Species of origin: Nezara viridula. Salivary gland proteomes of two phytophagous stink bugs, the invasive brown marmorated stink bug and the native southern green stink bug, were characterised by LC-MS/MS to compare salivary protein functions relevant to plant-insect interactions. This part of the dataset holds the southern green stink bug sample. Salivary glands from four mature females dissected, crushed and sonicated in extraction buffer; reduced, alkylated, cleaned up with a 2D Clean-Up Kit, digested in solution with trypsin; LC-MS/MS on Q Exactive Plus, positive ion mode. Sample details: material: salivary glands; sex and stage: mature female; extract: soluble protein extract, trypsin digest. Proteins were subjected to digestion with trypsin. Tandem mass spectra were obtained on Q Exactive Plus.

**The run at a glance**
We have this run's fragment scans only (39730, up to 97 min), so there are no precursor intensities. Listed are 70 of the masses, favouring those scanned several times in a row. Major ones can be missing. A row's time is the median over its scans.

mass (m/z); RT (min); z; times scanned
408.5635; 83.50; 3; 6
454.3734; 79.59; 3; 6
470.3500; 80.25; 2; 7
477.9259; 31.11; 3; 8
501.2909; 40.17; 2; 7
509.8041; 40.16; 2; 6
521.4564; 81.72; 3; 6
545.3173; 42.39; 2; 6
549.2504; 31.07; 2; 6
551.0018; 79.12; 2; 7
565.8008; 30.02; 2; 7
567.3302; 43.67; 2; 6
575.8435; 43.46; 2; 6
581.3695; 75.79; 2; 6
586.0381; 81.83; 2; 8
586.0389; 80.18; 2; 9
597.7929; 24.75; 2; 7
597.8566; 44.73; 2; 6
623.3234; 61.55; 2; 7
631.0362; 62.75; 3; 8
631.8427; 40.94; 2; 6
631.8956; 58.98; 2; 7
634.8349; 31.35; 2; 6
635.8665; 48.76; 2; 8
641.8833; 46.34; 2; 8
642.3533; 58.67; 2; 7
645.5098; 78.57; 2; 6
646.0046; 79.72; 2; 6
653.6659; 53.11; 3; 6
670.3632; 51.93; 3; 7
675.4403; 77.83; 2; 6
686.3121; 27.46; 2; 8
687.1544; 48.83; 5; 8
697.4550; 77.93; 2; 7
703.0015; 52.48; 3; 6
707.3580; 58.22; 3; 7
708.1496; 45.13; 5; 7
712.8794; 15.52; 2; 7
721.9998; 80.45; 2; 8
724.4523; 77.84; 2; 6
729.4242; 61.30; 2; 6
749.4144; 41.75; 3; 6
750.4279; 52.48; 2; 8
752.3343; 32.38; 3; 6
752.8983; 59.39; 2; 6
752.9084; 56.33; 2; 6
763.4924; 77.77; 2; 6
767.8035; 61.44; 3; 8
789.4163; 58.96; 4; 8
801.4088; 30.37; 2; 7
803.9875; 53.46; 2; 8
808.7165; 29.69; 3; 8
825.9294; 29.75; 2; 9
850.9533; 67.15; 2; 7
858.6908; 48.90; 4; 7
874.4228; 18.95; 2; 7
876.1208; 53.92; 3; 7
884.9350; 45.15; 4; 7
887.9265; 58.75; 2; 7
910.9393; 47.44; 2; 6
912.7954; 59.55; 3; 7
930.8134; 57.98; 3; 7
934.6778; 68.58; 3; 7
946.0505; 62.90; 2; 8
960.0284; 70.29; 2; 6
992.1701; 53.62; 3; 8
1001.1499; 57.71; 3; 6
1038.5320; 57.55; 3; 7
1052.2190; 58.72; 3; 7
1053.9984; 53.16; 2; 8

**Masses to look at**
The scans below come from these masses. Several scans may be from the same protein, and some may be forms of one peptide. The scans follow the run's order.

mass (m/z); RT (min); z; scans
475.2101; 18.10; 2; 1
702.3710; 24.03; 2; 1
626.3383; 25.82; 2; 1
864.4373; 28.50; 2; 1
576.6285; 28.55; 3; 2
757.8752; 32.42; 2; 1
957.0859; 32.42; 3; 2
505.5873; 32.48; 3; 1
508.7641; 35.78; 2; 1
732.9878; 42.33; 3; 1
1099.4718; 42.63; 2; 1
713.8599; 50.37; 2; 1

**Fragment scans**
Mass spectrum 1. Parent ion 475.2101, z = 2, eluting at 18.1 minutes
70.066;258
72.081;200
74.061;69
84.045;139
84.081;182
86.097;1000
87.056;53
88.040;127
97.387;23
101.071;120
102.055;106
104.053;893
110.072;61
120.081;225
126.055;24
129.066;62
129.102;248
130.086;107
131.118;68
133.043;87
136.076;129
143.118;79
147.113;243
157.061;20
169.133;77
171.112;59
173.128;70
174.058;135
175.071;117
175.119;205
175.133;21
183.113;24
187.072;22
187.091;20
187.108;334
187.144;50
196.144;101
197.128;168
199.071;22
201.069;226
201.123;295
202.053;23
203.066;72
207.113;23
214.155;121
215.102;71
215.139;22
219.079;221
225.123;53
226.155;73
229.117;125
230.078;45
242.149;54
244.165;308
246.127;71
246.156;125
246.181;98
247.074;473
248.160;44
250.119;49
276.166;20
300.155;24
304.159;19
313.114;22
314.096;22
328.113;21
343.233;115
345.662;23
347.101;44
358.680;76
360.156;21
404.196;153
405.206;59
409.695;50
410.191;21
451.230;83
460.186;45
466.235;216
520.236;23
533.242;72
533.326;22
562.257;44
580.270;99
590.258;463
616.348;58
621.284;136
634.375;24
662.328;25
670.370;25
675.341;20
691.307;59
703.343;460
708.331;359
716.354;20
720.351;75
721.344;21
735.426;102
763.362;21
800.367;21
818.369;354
Best match: MDLGEC(cam)PK - confident
Interpreted peaks: 147.113 y1; 244.165 y2; 404.196 y3; 533.242 y4; 590.258 y5; 703.343 y6; 818.369 y7; 247.074 b2; 360.156 b3; 129.102 y1-H2O; 130.086 y1-NH3; 226.155 y2-H2O; 800.367 y7-H2O; 219.079 a2; 143.118 internal LG-CO; 171.112 internal LG; 187.072 internal GE; 201.123 internal DL-CO; 229.117 internal DL; 300.155 internal LGE; 347.101 internal GEC(cam); 460.186 internal LGEC(cam); 70.066 immonium P; 84.045 immonium E-H2O; 84.081 immonium K-NH3; 86.097 immonium L/I; 88.040 immonium D; 102.055 immonium E; 104.053 immonium M; 133.043 immonium C(cam)

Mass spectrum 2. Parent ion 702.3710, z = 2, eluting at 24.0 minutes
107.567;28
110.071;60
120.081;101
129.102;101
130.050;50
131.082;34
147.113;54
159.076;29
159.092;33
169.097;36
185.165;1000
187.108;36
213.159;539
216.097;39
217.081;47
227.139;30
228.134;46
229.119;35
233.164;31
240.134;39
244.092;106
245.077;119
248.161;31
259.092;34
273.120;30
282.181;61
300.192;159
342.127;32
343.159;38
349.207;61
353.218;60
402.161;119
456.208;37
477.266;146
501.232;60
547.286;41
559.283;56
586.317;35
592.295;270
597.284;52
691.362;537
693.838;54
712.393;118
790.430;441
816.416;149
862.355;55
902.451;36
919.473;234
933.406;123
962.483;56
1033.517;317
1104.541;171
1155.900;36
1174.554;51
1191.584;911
Best match: LVSANEVVDQTTK - confident
Interpreted peaks: 147.113 y1; 248.161 y2; 349.207 y3; 477.266 y4; 592.295 y5; 691.362 y6; 790.430 y7; 919.473 y8; 1033.517 y9; 1104.541 y10; 1191.584 y11; 213.159 b2; 300.192 b3; 129.102 y1-H2O; 902.451 y8-NH3; 1174.554 y11-NH3; 282.181 b3-H2O; 353.218 b4-H2O; 597.284 b6-NH3; 185.165 a2; 131.082 internal SA-CO; 159.076 internal SA; 169.097 internal VS-H2O; 187.108 internal VS; 229.119 internal EV; 244.092 internal NE; 343.159 internal NEV
Further peaks fit a co-eluting peptide: QSGEWGTVPDTAR (2+), giving 216.097 b2; 273.120 b3; 402.161 b4; 559.283 y5; 816.416 y8

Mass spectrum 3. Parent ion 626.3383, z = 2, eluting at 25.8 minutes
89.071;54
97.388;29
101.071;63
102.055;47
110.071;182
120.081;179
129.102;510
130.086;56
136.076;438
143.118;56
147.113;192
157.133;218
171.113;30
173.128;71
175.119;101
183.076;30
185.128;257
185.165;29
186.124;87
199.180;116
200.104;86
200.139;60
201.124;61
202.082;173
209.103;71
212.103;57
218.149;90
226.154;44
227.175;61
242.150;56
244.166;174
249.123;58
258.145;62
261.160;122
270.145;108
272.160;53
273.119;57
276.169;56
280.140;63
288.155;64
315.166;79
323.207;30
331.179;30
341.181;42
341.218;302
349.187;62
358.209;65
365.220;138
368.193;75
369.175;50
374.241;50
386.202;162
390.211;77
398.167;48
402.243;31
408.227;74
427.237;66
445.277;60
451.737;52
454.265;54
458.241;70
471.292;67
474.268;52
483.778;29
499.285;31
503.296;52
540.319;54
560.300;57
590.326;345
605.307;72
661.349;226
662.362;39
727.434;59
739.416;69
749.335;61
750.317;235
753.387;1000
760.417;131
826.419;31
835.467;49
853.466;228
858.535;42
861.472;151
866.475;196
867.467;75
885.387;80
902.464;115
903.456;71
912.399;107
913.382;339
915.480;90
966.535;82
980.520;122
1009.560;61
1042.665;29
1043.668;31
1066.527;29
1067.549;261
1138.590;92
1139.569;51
Best match: IASNIYSINTR - confident
Interpreted peaks: 175.119 y1; 276.169 y2; 390.211 y3; 503.296 y4; 590.326 y5; 753.387 y6; 866.475 y7; 980.520 y8; 1067.549 y9; 1138.590 y10; 185.128 b2; 272.160 b3; 386.202 b4; 499.285 b5; 662.362 b6; 368.193 b4-H2O; 369.175 b4-NH3; 157.133 a2; 244.166 a3; 358.209 a4; 471.292 a5; 273.119 internal ASN; 315.166 internal SNI; 136.076 immonium Y

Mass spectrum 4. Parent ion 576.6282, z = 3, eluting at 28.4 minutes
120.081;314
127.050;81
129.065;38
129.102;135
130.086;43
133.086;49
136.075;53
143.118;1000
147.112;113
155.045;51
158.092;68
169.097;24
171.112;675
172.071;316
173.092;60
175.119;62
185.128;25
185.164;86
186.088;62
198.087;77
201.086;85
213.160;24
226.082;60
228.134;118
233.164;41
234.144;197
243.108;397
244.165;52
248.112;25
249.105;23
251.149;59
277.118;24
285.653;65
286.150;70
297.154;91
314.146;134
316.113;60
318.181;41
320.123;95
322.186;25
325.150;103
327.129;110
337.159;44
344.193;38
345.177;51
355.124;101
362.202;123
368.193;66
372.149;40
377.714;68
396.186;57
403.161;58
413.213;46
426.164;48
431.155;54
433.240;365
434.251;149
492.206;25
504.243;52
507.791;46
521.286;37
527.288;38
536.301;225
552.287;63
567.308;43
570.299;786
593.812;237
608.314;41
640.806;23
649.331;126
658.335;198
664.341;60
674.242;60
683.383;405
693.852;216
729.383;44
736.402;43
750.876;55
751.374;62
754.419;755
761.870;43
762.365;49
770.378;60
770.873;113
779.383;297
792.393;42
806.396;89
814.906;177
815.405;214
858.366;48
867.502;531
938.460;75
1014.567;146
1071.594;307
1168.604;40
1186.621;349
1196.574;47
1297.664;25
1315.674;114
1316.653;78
Best match: VAGNAEDGFLAIHAQSK - confident
Interpreted peaks: 147.112 y1; 234.144 y2; 362.202 y3; 433.240 y4; 570.299 y5; 285.653 y5²⁺; 683.383 y6; 754.419 y7; 377.714 y7²⁺; 867.502 y8; 434.251 y8²⁺; 1014.567 y9; 507.791 y9²⁺; 1071.594 y10; 536.301 y10²⁺; 1186.621 y11; 593.812 y11²⁺; 1315.674 y12; 658.335 y12²⁺; 693.852 y13²⁺; 750.876 y14²⁺; 779.383 y15²⁺; 814.906 y16²⁺; 171.112 b2; 228.134 b3; 413.213 b5; 129.102 y1-H2O; 130.086 y1-NH3; 344.193 y3-H2O; 345.177 y3-NH3; 173.092 y3-NH3²⁺; 552.287 y5-H2O; 736.402 y7-H2O; 1168.604 y11-H2O; 649.331 y12-H2O²⁺; 770.378 y15-H2O²⁺; 770.873 y15-NH3²⁺; 806.396 y16-NH3²⁺; 325.150 b4-NH3; 396.186 b5-NH3; 143.118 a2; 129.065 internal AG; 158.092 internal NA-CO; 172.071 internal GN; 185.128 internal LA; 186.088 internal NA; 201.086 internal AE; 243.108 internal AGN; 251.149 internal IH; 314.146 internal AGNA; 316.113 internal AED; 318.181 internal GFL; 320.123 internal DGF; 322.186 internal AIH; 337.159 internal HAQ; 372.149 internal GNAE; 120.081 immonium F; 751.374 y14²⁺ isotope; 815.405 y16²⁺ isotope

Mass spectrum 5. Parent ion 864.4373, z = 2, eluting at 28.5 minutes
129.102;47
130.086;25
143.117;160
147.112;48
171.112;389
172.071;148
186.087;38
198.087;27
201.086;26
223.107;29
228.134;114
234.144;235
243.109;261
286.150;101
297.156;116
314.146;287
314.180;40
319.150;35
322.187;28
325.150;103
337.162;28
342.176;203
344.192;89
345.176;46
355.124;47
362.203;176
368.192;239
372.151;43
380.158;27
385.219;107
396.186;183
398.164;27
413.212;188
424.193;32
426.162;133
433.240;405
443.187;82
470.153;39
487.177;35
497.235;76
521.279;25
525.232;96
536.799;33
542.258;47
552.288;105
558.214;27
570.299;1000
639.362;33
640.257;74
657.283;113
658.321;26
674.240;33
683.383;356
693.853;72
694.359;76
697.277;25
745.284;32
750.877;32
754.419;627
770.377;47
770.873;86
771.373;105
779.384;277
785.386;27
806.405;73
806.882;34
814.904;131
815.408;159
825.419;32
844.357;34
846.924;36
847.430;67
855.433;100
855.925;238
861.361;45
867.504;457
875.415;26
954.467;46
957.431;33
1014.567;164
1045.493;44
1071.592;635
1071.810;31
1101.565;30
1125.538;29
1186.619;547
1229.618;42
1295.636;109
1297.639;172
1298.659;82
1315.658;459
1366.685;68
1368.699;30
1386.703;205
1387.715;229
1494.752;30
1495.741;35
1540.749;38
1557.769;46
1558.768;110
The same neutral mass as scan 4, in a different charge state and at about the same time. Recurring here: that scan's y9, y10, y11, y12, y13²⁺, y14²⁺, y15²⁺ and y16²⁺.
Best match: VAGNAEDGFLAIHAQSK - confident
Interpreted peaks: 147.112 y1; 234.144 y2; 362.203 y3; 433.240 y4; 570.299 y5; 683.383 y6; 754.419 y7; 867.504 y8; 1014.567 y9; 1071.592 y10; 1186.619 y11; 1315.658 y12; 1386.703 y13; 693.853 y13²⁺; 750.877 y14²⁺; 1557.769 y15; 779.384 y15²⁺; 814.904 y16²⁺; 171.112 b2; 228.134 b3; 342.176 b4; 413.212 b5; 542.258 b6; 657.283 b7; 1045.493 b11; 1295.636 b13; 129.102 y1-H2O; 130.086 y1-NH3; 344.192 y3-H2O; 345.176 y3-NH3; 552.288 y5-H2O; 1368.699 y13-H2O; 1540.749 y15-NH3; 770.377 y15-H2O²⁺; 770.873 y15-NH3²⁺; 325.150 b4-NH3; 396.186 b5-NH3; 525.232 b6-NH3; 640.257 b7-NH3; 697.277 b8-NH3; 957.431 b10-NH3; 143.117 a2; 314.180 a4; 385.219 a5; 855.433 precursor-H2O²⁺; 855.925 precursor-NH3²⁺; 172.071 internal GN; 186.087 internal NA; 201.086 internal AE; 243.109 internal AGN; 314.146 internal AGNA; 322.187 internal AIH; 337.162 internal HAQ; 372.151 internal GNAE; 424.193 internal HAQS; 694.359 y13²⁺ isotope; 771.373 y15-NH3²⁺ isotope; 815.408 y16²⁺ isotope; 1387.715 y13 isotope

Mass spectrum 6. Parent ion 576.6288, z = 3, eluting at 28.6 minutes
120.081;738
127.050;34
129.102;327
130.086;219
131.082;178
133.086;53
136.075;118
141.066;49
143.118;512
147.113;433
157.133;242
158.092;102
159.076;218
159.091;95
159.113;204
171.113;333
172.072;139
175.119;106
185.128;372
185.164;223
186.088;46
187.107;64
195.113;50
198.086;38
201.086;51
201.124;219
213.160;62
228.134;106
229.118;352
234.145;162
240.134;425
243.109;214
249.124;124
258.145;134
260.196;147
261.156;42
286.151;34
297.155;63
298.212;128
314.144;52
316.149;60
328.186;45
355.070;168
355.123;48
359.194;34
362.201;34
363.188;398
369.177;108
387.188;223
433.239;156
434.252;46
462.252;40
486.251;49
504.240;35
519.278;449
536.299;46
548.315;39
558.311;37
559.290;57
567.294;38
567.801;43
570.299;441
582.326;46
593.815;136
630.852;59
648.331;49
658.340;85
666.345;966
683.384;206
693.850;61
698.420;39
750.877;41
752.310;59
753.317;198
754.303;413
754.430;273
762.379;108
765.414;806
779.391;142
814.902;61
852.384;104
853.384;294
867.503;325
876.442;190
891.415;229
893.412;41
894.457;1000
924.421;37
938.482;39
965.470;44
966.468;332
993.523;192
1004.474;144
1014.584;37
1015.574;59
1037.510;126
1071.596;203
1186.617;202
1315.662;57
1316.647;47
Same precursor as scan 4 and at about the same time. Recurring here: scan 4's y11, y11²⁺, y12, y12²⁺, y13²⁺, y14²⁺, y15²⁺ and y16²⁺.
Best match: VAGNAEDGFLAIHAQSK - confident
Interpreted peaks: 147.113 y1; 234.145 y2; 362.201 y3; 433.239 y4; 570.299 y5; 683.384 y6; 754.430 y7; 867.503 y8; 434.252 y8²⁺; 1014.584 y9; 1071.596 y10; 536.299 y10²⁺; 1186.617 y11; 593.815 y11²⁺; 1315.662 y12; 658.340 y12²⁺; 693.850 y13²⁺; 750.877 y14²⁺; 779.391 y15²⁺; 814.902 y16²⁺; 171.113 b2; 228.134 b3; 648.331 b13²⁺; 129.102 y1-H2O; 130.086 y1-NH3; 666.345 y6-NH3; 143.118 a2; 243.109 internal AGN; 298.212 internal LAI; 314.144 internal AGNA; 120.081 immonium F

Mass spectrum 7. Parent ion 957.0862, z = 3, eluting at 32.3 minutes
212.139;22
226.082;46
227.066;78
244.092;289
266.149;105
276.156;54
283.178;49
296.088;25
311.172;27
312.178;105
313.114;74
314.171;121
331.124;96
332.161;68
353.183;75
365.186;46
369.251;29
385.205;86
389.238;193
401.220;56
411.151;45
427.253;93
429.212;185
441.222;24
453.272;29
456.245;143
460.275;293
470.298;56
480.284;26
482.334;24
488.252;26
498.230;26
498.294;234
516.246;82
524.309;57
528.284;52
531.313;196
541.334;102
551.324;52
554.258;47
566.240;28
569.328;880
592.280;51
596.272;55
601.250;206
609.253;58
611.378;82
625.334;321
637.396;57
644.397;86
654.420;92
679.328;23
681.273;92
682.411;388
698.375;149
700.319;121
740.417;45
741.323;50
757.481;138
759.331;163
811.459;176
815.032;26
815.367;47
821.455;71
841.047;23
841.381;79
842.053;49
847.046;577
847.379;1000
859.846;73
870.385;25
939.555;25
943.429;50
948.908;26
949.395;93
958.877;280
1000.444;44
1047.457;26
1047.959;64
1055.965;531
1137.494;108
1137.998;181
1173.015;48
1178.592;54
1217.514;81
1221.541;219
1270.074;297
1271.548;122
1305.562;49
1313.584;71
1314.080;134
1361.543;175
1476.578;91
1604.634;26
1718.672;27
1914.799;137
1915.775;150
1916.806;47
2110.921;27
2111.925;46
Best match: DQSPPAYPVPVNQDGSC(cam)GGGWVC(cam)EHR - confident
Interpreted peaks: 312.178 y2; 441.222 y3; 601.250 y4; 700.319 y5; 943.429 y7; 1000.444 y8; 609.253 y10²⁺; 1361.543 y12; 681.273 y12²⁺; 1476.578 y13; 1604.634 y14; 1718.672 y15; 859.846 y15²⁺; 1914.799 y17; 2110.921 y19; 1055.965 y19²⁺; 1137.494 y20²⁺; 1173.015 y21²⁺; 1221.541 y22²⁺; 1270.074 y23²⁺; 847.046 y23³⁺; 1313.584 y24²⁺; 244.092 b2; 331.124 b3; 596.272 b6; 759.331 b7; 948.908 y17-H2O²⁺; 949.395 y17-NH3²⁺; 1047.457 y19-NH3²⁺; 226.082 b2-H2O; 227.066 b2-NH3; 313.114 b3-H2O; 411.151 b4-NH3; 741.323 b7-H2O; 266.149 internal PPA; 311.172 internal PVN; 332.161 internal PAY; 353.183 internal SPPA; 429.212 internal PPAY; 528.284 internal PAYPV; 554.258 internal PVNQD; 625.334 internal PPAYPV; 847.379 y23³⁺ isotope; 1047.959 y19-NH3²⁺ isotope; 1137.998 y20²⁺ isotope; 1314.080 y24²⁺ isotope; 2111.925 y19 isotope

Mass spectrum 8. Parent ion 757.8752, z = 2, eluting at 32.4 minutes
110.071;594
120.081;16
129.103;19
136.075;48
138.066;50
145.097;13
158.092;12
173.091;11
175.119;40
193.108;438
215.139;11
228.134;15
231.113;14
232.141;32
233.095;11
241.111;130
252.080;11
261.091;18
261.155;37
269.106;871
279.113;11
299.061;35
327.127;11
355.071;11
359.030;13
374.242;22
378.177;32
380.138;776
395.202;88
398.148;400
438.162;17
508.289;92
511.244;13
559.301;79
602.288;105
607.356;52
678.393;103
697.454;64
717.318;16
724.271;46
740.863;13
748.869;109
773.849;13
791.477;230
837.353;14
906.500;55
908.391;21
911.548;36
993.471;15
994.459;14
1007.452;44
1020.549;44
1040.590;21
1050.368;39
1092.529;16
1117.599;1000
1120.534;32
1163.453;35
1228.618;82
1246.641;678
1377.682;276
Best match: HMEPNDLAVIYGR - confident
Interpreted peaks: 175.119 y1; 232.141 y2; 395.202 y3; 508.289 y4; 607.356 y5; 678.393 y6; 791.477 y7; 906.500 y8; 1020.549 y9; 1117.599 y10; 559.301 y10²⁺; 1246.641 y11; 1377.682 y12; 269.106 b2; 398.148 b3; 724.271 b6; 837.353 b7; 908.391 b8; 1007.452 b9; 158.092 y1-NH3; 378.177 y3-NH3; 380.138 b3-H2O; 241.111 a2; 748.869 precursor-H2O²⁺; 233.095 internal ME-CO; 261.091 internal ME; 327.127 internal PND; 110.071 immonium H; 136.075 immonium Y

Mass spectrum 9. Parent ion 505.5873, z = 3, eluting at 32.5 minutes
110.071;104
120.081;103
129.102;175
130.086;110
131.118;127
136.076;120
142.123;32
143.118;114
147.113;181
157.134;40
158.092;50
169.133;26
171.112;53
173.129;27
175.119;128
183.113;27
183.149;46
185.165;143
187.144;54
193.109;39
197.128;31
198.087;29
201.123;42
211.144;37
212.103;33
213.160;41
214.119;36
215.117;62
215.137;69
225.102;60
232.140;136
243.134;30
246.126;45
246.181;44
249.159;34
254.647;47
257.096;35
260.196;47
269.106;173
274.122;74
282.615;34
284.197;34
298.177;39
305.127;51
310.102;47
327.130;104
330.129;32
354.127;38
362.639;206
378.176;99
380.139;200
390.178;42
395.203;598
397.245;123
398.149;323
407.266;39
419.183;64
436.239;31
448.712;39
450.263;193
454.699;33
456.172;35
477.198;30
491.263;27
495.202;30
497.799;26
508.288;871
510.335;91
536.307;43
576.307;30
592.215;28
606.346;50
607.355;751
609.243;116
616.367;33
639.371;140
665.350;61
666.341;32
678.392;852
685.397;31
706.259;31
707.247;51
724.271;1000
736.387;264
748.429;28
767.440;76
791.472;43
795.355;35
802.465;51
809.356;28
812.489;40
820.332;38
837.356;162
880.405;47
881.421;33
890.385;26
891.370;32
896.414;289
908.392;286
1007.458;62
The same neutral mass as scan 8, at another charge and at about the same time. Shared peaks include scan 8's b9, y1, y2, y3, y4, y5, y6 and y7.
Best match: HMEPNDLAVIYGR - confident
Interpreted peaks: 175.119 y1; 232.140 y2; 395.203 y3; 508.288 y4; 254.647 y4²⁺; 607.355 y5; 678.392 y6; 791.472 y7; 269.106 b2; 398.149 b3; 495.202 b4; 609.243 b5; 305.127 b5²⁺; 724.271 b6; 362.639 b6²⁺; 837.356 b7; 419.183 b7²⁺; 908.392 b8; 454.699 b8²⁺; 1007.458 b9; 158.092 y1-NH3; 378.176 y3-NH3; 491.263 y4-NH3; 380.139 b3-H2O; 592.215 b5-NH3; 706.259 b6-H2O; 707.247 b6-NH3; 354.127 b6-NH3²⁺; 820.332 b7-NH3; 890.385 b8-H2O; 891.370 b8-NH3; 809.356 a7; 143.118 internal AV-CO; 171.112 internal AV; 185.165 internal VI-CO; 212.103 internal PN; 213.160 internal VI; 284.197 internal LAV; 327.130 internal PND; 456.172 internal EPND; 110.071 immonium H; 136.076 immonium Y

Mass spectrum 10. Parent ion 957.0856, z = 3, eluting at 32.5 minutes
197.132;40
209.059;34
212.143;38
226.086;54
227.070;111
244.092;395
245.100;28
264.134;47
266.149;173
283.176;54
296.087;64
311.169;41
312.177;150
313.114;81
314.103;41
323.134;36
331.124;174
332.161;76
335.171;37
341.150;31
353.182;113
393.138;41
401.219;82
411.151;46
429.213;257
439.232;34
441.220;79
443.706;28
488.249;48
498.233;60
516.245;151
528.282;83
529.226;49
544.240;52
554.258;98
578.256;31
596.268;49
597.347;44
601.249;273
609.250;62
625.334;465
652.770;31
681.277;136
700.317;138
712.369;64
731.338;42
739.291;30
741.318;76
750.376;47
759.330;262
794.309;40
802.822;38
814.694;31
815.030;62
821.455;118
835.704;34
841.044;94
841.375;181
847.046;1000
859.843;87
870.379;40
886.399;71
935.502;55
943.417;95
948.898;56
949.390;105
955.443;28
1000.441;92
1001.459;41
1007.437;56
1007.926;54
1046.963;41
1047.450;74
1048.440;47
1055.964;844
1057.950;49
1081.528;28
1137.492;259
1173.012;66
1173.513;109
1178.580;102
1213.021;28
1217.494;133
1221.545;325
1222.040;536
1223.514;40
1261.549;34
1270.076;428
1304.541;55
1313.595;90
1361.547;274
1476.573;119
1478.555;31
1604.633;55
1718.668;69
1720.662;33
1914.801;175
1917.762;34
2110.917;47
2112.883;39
Same precursor as scan 7 and at about the same time. The peaks in common include that scan's y19, y19²⁺, y20²⁺, y21²⁺, y22²⁺, y23²⁺, y23³⁺ and y24²⁺.
Best match: DQSPPAYPVPVNQDGSC(cam)GGGWVC(cam)EHR - confident
Interpreted peaks: 312.177 y2; 441.220 y3; 601.249 y4; 700.317 y5; 886.399 y6; 443.706 y6²⁺; 943.417 y7; 1000.441 y8; 1217.494 y10; 609.250 y10²⁺; 652.770 y11²⁺; 1361.547 y12; 681.277 y12²⁺; 1476.573 y13; 1604.633 y14; 802.822 y14²⁺; 1718.668 y15; 859.843 y15²⁺; 1914.801 y17; 1007.437 y18²⁺; 2110.917 y19; 1055.964 y19²⁺; 1137.492 y20²⁺; 1173.012 y21²⁺; 1221.545 y22²⁺; 1270.076 y23²⁺; 847.046 y23³⁺; 1313.595 y24²⁺; 244.092 b2; 331.124 b3; 596.268 b6; 759.330 b7; 955.443 b9; 794.309 y14-NH3²⁺; 948.898 y17-H2O²⁺; 949.390 y17-NH3²⁺; 1046.963 y19-H2O²⁺; 1047.450 y19-NH3²⁺; 1213.021 y22-NH3²⁺; 1261.549 y23-NH3²⁺; 226.086 b2-H2O; 227.070 b2-NH3; 313.114 b3-H2O; 314.103 b3-NH3; 411.151 b4-NH3; 578.256 b6-H2O; 741.318 b7-H2O; 731.338 a7; 266.149 internal PPA; 311.169 internal PVN; 332.161 internal PAY; 353.182 internal SPPA; 429.213 internal PPAY; 439.232 internal PVNQ; 528.282 internal PAYPV; 554.258 internal PVNQD; 625.334 internal PPAYPV; 1173.513 y21²⁺ isotope; 1222.040 y22²⁺ isotope

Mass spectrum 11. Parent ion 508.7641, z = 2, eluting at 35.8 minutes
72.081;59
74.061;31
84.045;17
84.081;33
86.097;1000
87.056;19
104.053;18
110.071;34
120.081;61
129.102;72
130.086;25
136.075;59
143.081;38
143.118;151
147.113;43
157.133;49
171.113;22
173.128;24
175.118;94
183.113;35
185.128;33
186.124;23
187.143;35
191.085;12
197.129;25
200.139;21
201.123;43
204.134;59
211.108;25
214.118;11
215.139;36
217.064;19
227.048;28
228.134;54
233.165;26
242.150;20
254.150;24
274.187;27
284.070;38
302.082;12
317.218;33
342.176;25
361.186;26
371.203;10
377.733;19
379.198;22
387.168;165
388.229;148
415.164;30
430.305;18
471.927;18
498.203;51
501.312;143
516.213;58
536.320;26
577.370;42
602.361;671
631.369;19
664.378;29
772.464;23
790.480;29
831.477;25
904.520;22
Best match: C(pyrocam)TGITINVR - likely
Interpreted peaks: 175.118 y1; 274.187 y2; 388.229 y3; 501.312 y4; 602.361 y5; 772.464 y7; 302.082 b3; 415.164 b4; 516.213 b5; 371.203 y3-NH3; 377.733 y7-H2O²⁺; 227.048 b2-H2O; 284.070 b3-H2O; 498.203 b5-H2O; 217.064 a2; 387.168 a4; 143.118 internal GI-CO; 171.113 internal GI; 186.124 internal NV-CO; 187.143 internal IT-CO; 197.129 internal IT-H2O; 200.139 internal IN-CO; 214.118 internal NV; 215.139 internal IT; 228.134 internal IN; 72.081 immonium V; 74.061 immonium T; 86.097 immonium L/I; 87.056 immonium N

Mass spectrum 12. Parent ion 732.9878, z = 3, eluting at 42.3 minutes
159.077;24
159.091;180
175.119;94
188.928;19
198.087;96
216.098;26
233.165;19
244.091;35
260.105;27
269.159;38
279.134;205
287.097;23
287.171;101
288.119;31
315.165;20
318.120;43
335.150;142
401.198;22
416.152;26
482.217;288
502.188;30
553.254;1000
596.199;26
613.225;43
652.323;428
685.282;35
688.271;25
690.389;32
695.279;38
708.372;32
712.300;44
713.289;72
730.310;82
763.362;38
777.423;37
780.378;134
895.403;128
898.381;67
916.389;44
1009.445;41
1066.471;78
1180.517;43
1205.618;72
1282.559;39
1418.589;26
Best match: GTGVNDWWTNGNDQVAFC(cam)R - confident
Interpreted peaks: 175.119 y1; 335.150 y2; 482.217 y3; 553.254 y4; 652.323 y5; 780.378 y6; 895.403 y7; 1009.445 y8; 1066.471 y9; 1180.517 y10; 159.077 b2; 216.098 b3; 315.165 b4; 730.310 b7; 916.389 b8; 318.120 y2-NH3; 763.362 y6-NH3; 198.087 b3-H2O; 712.300 b7-H2O; 713.289 b7-NH3; 898.381 b8-H2O; 287.171 a4; 244.091 internal DQ; 287.097 internal GND; 416.152 internal NDW; 159.091 immonium W

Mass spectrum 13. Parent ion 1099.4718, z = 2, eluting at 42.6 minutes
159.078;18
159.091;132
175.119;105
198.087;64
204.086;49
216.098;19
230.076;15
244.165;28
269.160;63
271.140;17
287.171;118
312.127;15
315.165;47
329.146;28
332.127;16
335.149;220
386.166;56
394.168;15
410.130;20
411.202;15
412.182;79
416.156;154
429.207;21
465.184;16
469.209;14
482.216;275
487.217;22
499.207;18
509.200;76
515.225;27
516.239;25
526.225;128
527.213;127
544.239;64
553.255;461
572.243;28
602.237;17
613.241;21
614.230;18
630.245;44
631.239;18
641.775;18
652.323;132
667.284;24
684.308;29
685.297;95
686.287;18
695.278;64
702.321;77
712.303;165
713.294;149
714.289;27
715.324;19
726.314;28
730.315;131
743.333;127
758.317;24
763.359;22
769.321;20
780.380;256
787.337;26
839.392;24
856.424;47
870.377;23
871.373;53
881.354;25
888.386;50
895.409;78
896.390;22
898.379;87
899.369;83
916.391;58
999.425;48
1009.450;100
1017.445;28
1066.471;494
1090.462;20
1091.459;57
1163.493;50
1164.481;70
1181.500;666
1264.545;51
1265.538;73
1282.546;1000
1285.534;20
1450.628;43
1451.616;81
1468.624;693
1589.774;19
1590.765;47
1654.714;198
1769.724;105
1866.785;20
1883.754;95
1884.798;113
Relative to scan 12, the neutral mass is about 0.99 Da heavier. Recurring here: that scan's y2, y3, y4, y5, y6, y7, y8 and y9. Shifted by that mass: scan 12's y10 to 1181.500.
Best match: GTGVNDWWTN(deam)GNDQVAFC(cam)R - confident
Interpreted peaks: 175.119 y1; 335.149 y2; 482.216 y3; 553.255 y4; 652.323 y5; 780.380 y6; 895.409 y7; 1009.450 y8; 1066.471 y9; 1181.500 y10; 1282.546 y11; 641.775 y11²⁺; 1468.624 y12; 1654.714 y13; 1769.724 y14; 1883.754 y15; 159.078 b2; 216.098 b3; 315.165 b4; 429.207 b5; 544.239 b6; 730.315 b7; 916.391 b8; 1017.445 b9; 763.359 y6-NH3; 1163.493 y10-H2O; 1164.481 y10-NH3; 1264.545 y11-H2O; 1450.628 y12-H2O; 198.087 b3-H2O; 411.202 b5-H2O; 412.182 b5-NH3; 526.225 b6-H2O; 527.213 b6-NH3; 712.303 b7-H2O; 713.294 b7-NH3; 898.379 b8-H2O; 899.369 b8-NH3; 999.425 b9-H2O; 1285.534 b12-H2O; 287.171 a4; 516.239 a6; 702.321 a7; 1090.462 precursor-H2O²⁺; 230.076 internal ND; 271.140 internal GVN; 329.146 internal VND; 386.166 internal GVND; 416.156 internal NDW; 515.225 internal VNDW; 602.237 internal NDWW; 159.091 immonium W; 1265.538 y11-H2O isotope

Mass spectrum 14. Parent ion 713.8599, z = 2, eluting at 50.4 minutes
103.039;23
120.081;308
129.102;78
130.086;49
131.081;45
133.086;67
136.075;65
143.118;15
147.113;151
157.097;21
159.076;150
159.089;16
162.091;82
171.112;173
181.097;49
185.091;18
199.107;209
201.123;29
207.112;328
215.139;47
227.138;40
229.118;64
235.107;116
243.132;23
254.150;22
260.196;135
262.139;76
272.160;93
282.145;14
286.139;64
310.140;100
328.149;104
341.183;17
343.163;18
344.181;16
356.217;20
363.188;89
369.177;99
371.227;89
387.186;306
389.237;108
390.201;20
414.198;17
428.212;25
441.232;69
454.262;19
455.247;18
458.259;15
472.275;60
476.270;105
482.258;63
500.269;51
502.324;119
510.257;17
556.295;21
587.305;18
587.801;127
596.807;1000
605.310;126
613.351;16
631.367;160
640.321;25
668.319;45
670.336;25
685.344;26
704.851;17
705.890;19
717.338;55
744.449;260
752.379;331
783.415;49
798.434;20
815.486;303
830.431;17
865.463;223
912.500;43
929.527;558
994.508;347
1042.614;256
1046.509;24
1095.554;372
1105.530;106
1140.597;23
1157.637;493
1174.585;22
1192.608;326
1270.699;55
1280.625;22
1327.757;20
Best match: FSPTELFELTDK - confident
Interpreted peaks: 147.113 y1; 262.139 y2; 363.188 y3; 476.270 y4; 605.310 y5; 752.379 y6; 865.463 y7; 994.508 y8; 1095.554 y9; 1192.608 y10; 596.807 y10²⁺; 640.321 y11²⁺; 235.107 b2; 129.102 y1-H2O; 130.086 y1-NH3; 458.259 y4-H2O; 587.305 y5-H2O; 1174.585 y10-H2O; 587.801 y10-H2O²⁺; 1046.509 b9-H2O; 207.112 a2; 704.851 precursor-H2O²⁺; 157.097 internal SP-CO; 171.112 internal PT-CO; 181.097 internal PT-H2O; 185.091 internal SP; 199.107 internal PT; 215.139 internal LT; 243.132 internal EL; 286.139 internal SPT; 310.140 internal PTE-H2O; 328.149 internal PTE; 344.181 internal TEL; 390.201 internal ELF; 441.232 internal PTEL; 120.081 immonium F

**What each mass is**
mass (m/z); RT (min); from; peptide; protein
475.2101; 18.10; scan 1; MDLGEC(cam)PK; RNA-binding protein Luc7-like 2 (A0A9P0E2P5)
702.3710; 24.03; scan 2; LVSANEVVDQTTK; t-SNARE coiled-coil homology domain-containing protein (A0A9P0HCB4)
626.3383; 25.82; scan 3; IASNIYSINTR; t-SNARE coiled-coil homology domain-containing protein (A0A9P0HCB4)
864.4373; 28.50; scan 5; VAGNAEDGFLAIHAQSK; alpha-amylase (A0A9P0EDS8)
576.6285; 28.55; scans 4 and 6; VAGNAEDGFLAIHAQSK; alpha-amylase (A0A9P0EDS8)
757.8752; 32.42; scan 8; HMEPNDLAVIYGR; alpha-amylase (A0A9P0EDS8)
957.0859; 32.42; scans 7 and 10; DQSPPAYPVPVNQDGSC(cam)GGGWVC(cam)EHR; alpha-amylase (A0A9P0EDS8)
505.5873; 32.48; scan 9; HMEPNDLAVIYGR; alpha-amylase (A0A9P0EDS8)
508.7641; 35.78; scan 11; C(pyrocam)TGITINVR (uncertain); alpha-amylase (A0A9P0EDS8), if the peptide is right
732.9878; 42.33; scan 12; GTGVNDWWTNGNDQVAFC(cam)R; alpha-amylase (A0A9P0EDS8)
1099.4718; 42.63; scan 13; GTGVNDWWTN(deam)GNDQVAFC(cam)R; alpha-amylase (A0A9P0EDS8)
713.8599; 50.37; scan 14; FSPTELFELTDK; t-SNARE coiled-coil homology domain-containing protein (A0A9P0HCB4)

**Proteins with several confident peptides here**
- Scans 2, 3 and 14: 3 peptides of t-SNARE coiled-coil homology domain-containing protein (NEZAVI_LOCUS8816, A0A9P0HCB4). These scans cover residues 33-55 and 83-95 of its 279 residues.
- Scans 4, 5, 6, 7, 8, 9, 10, 12 and 13: 4 peptides of alpha-amylase (NEZAVI_LOCUS2885, A0A9P0EDS8). These scans cover residues 387-405, 677-689, 828-853 and 945-961 of its 962 residues. Scan 11 may belong here too.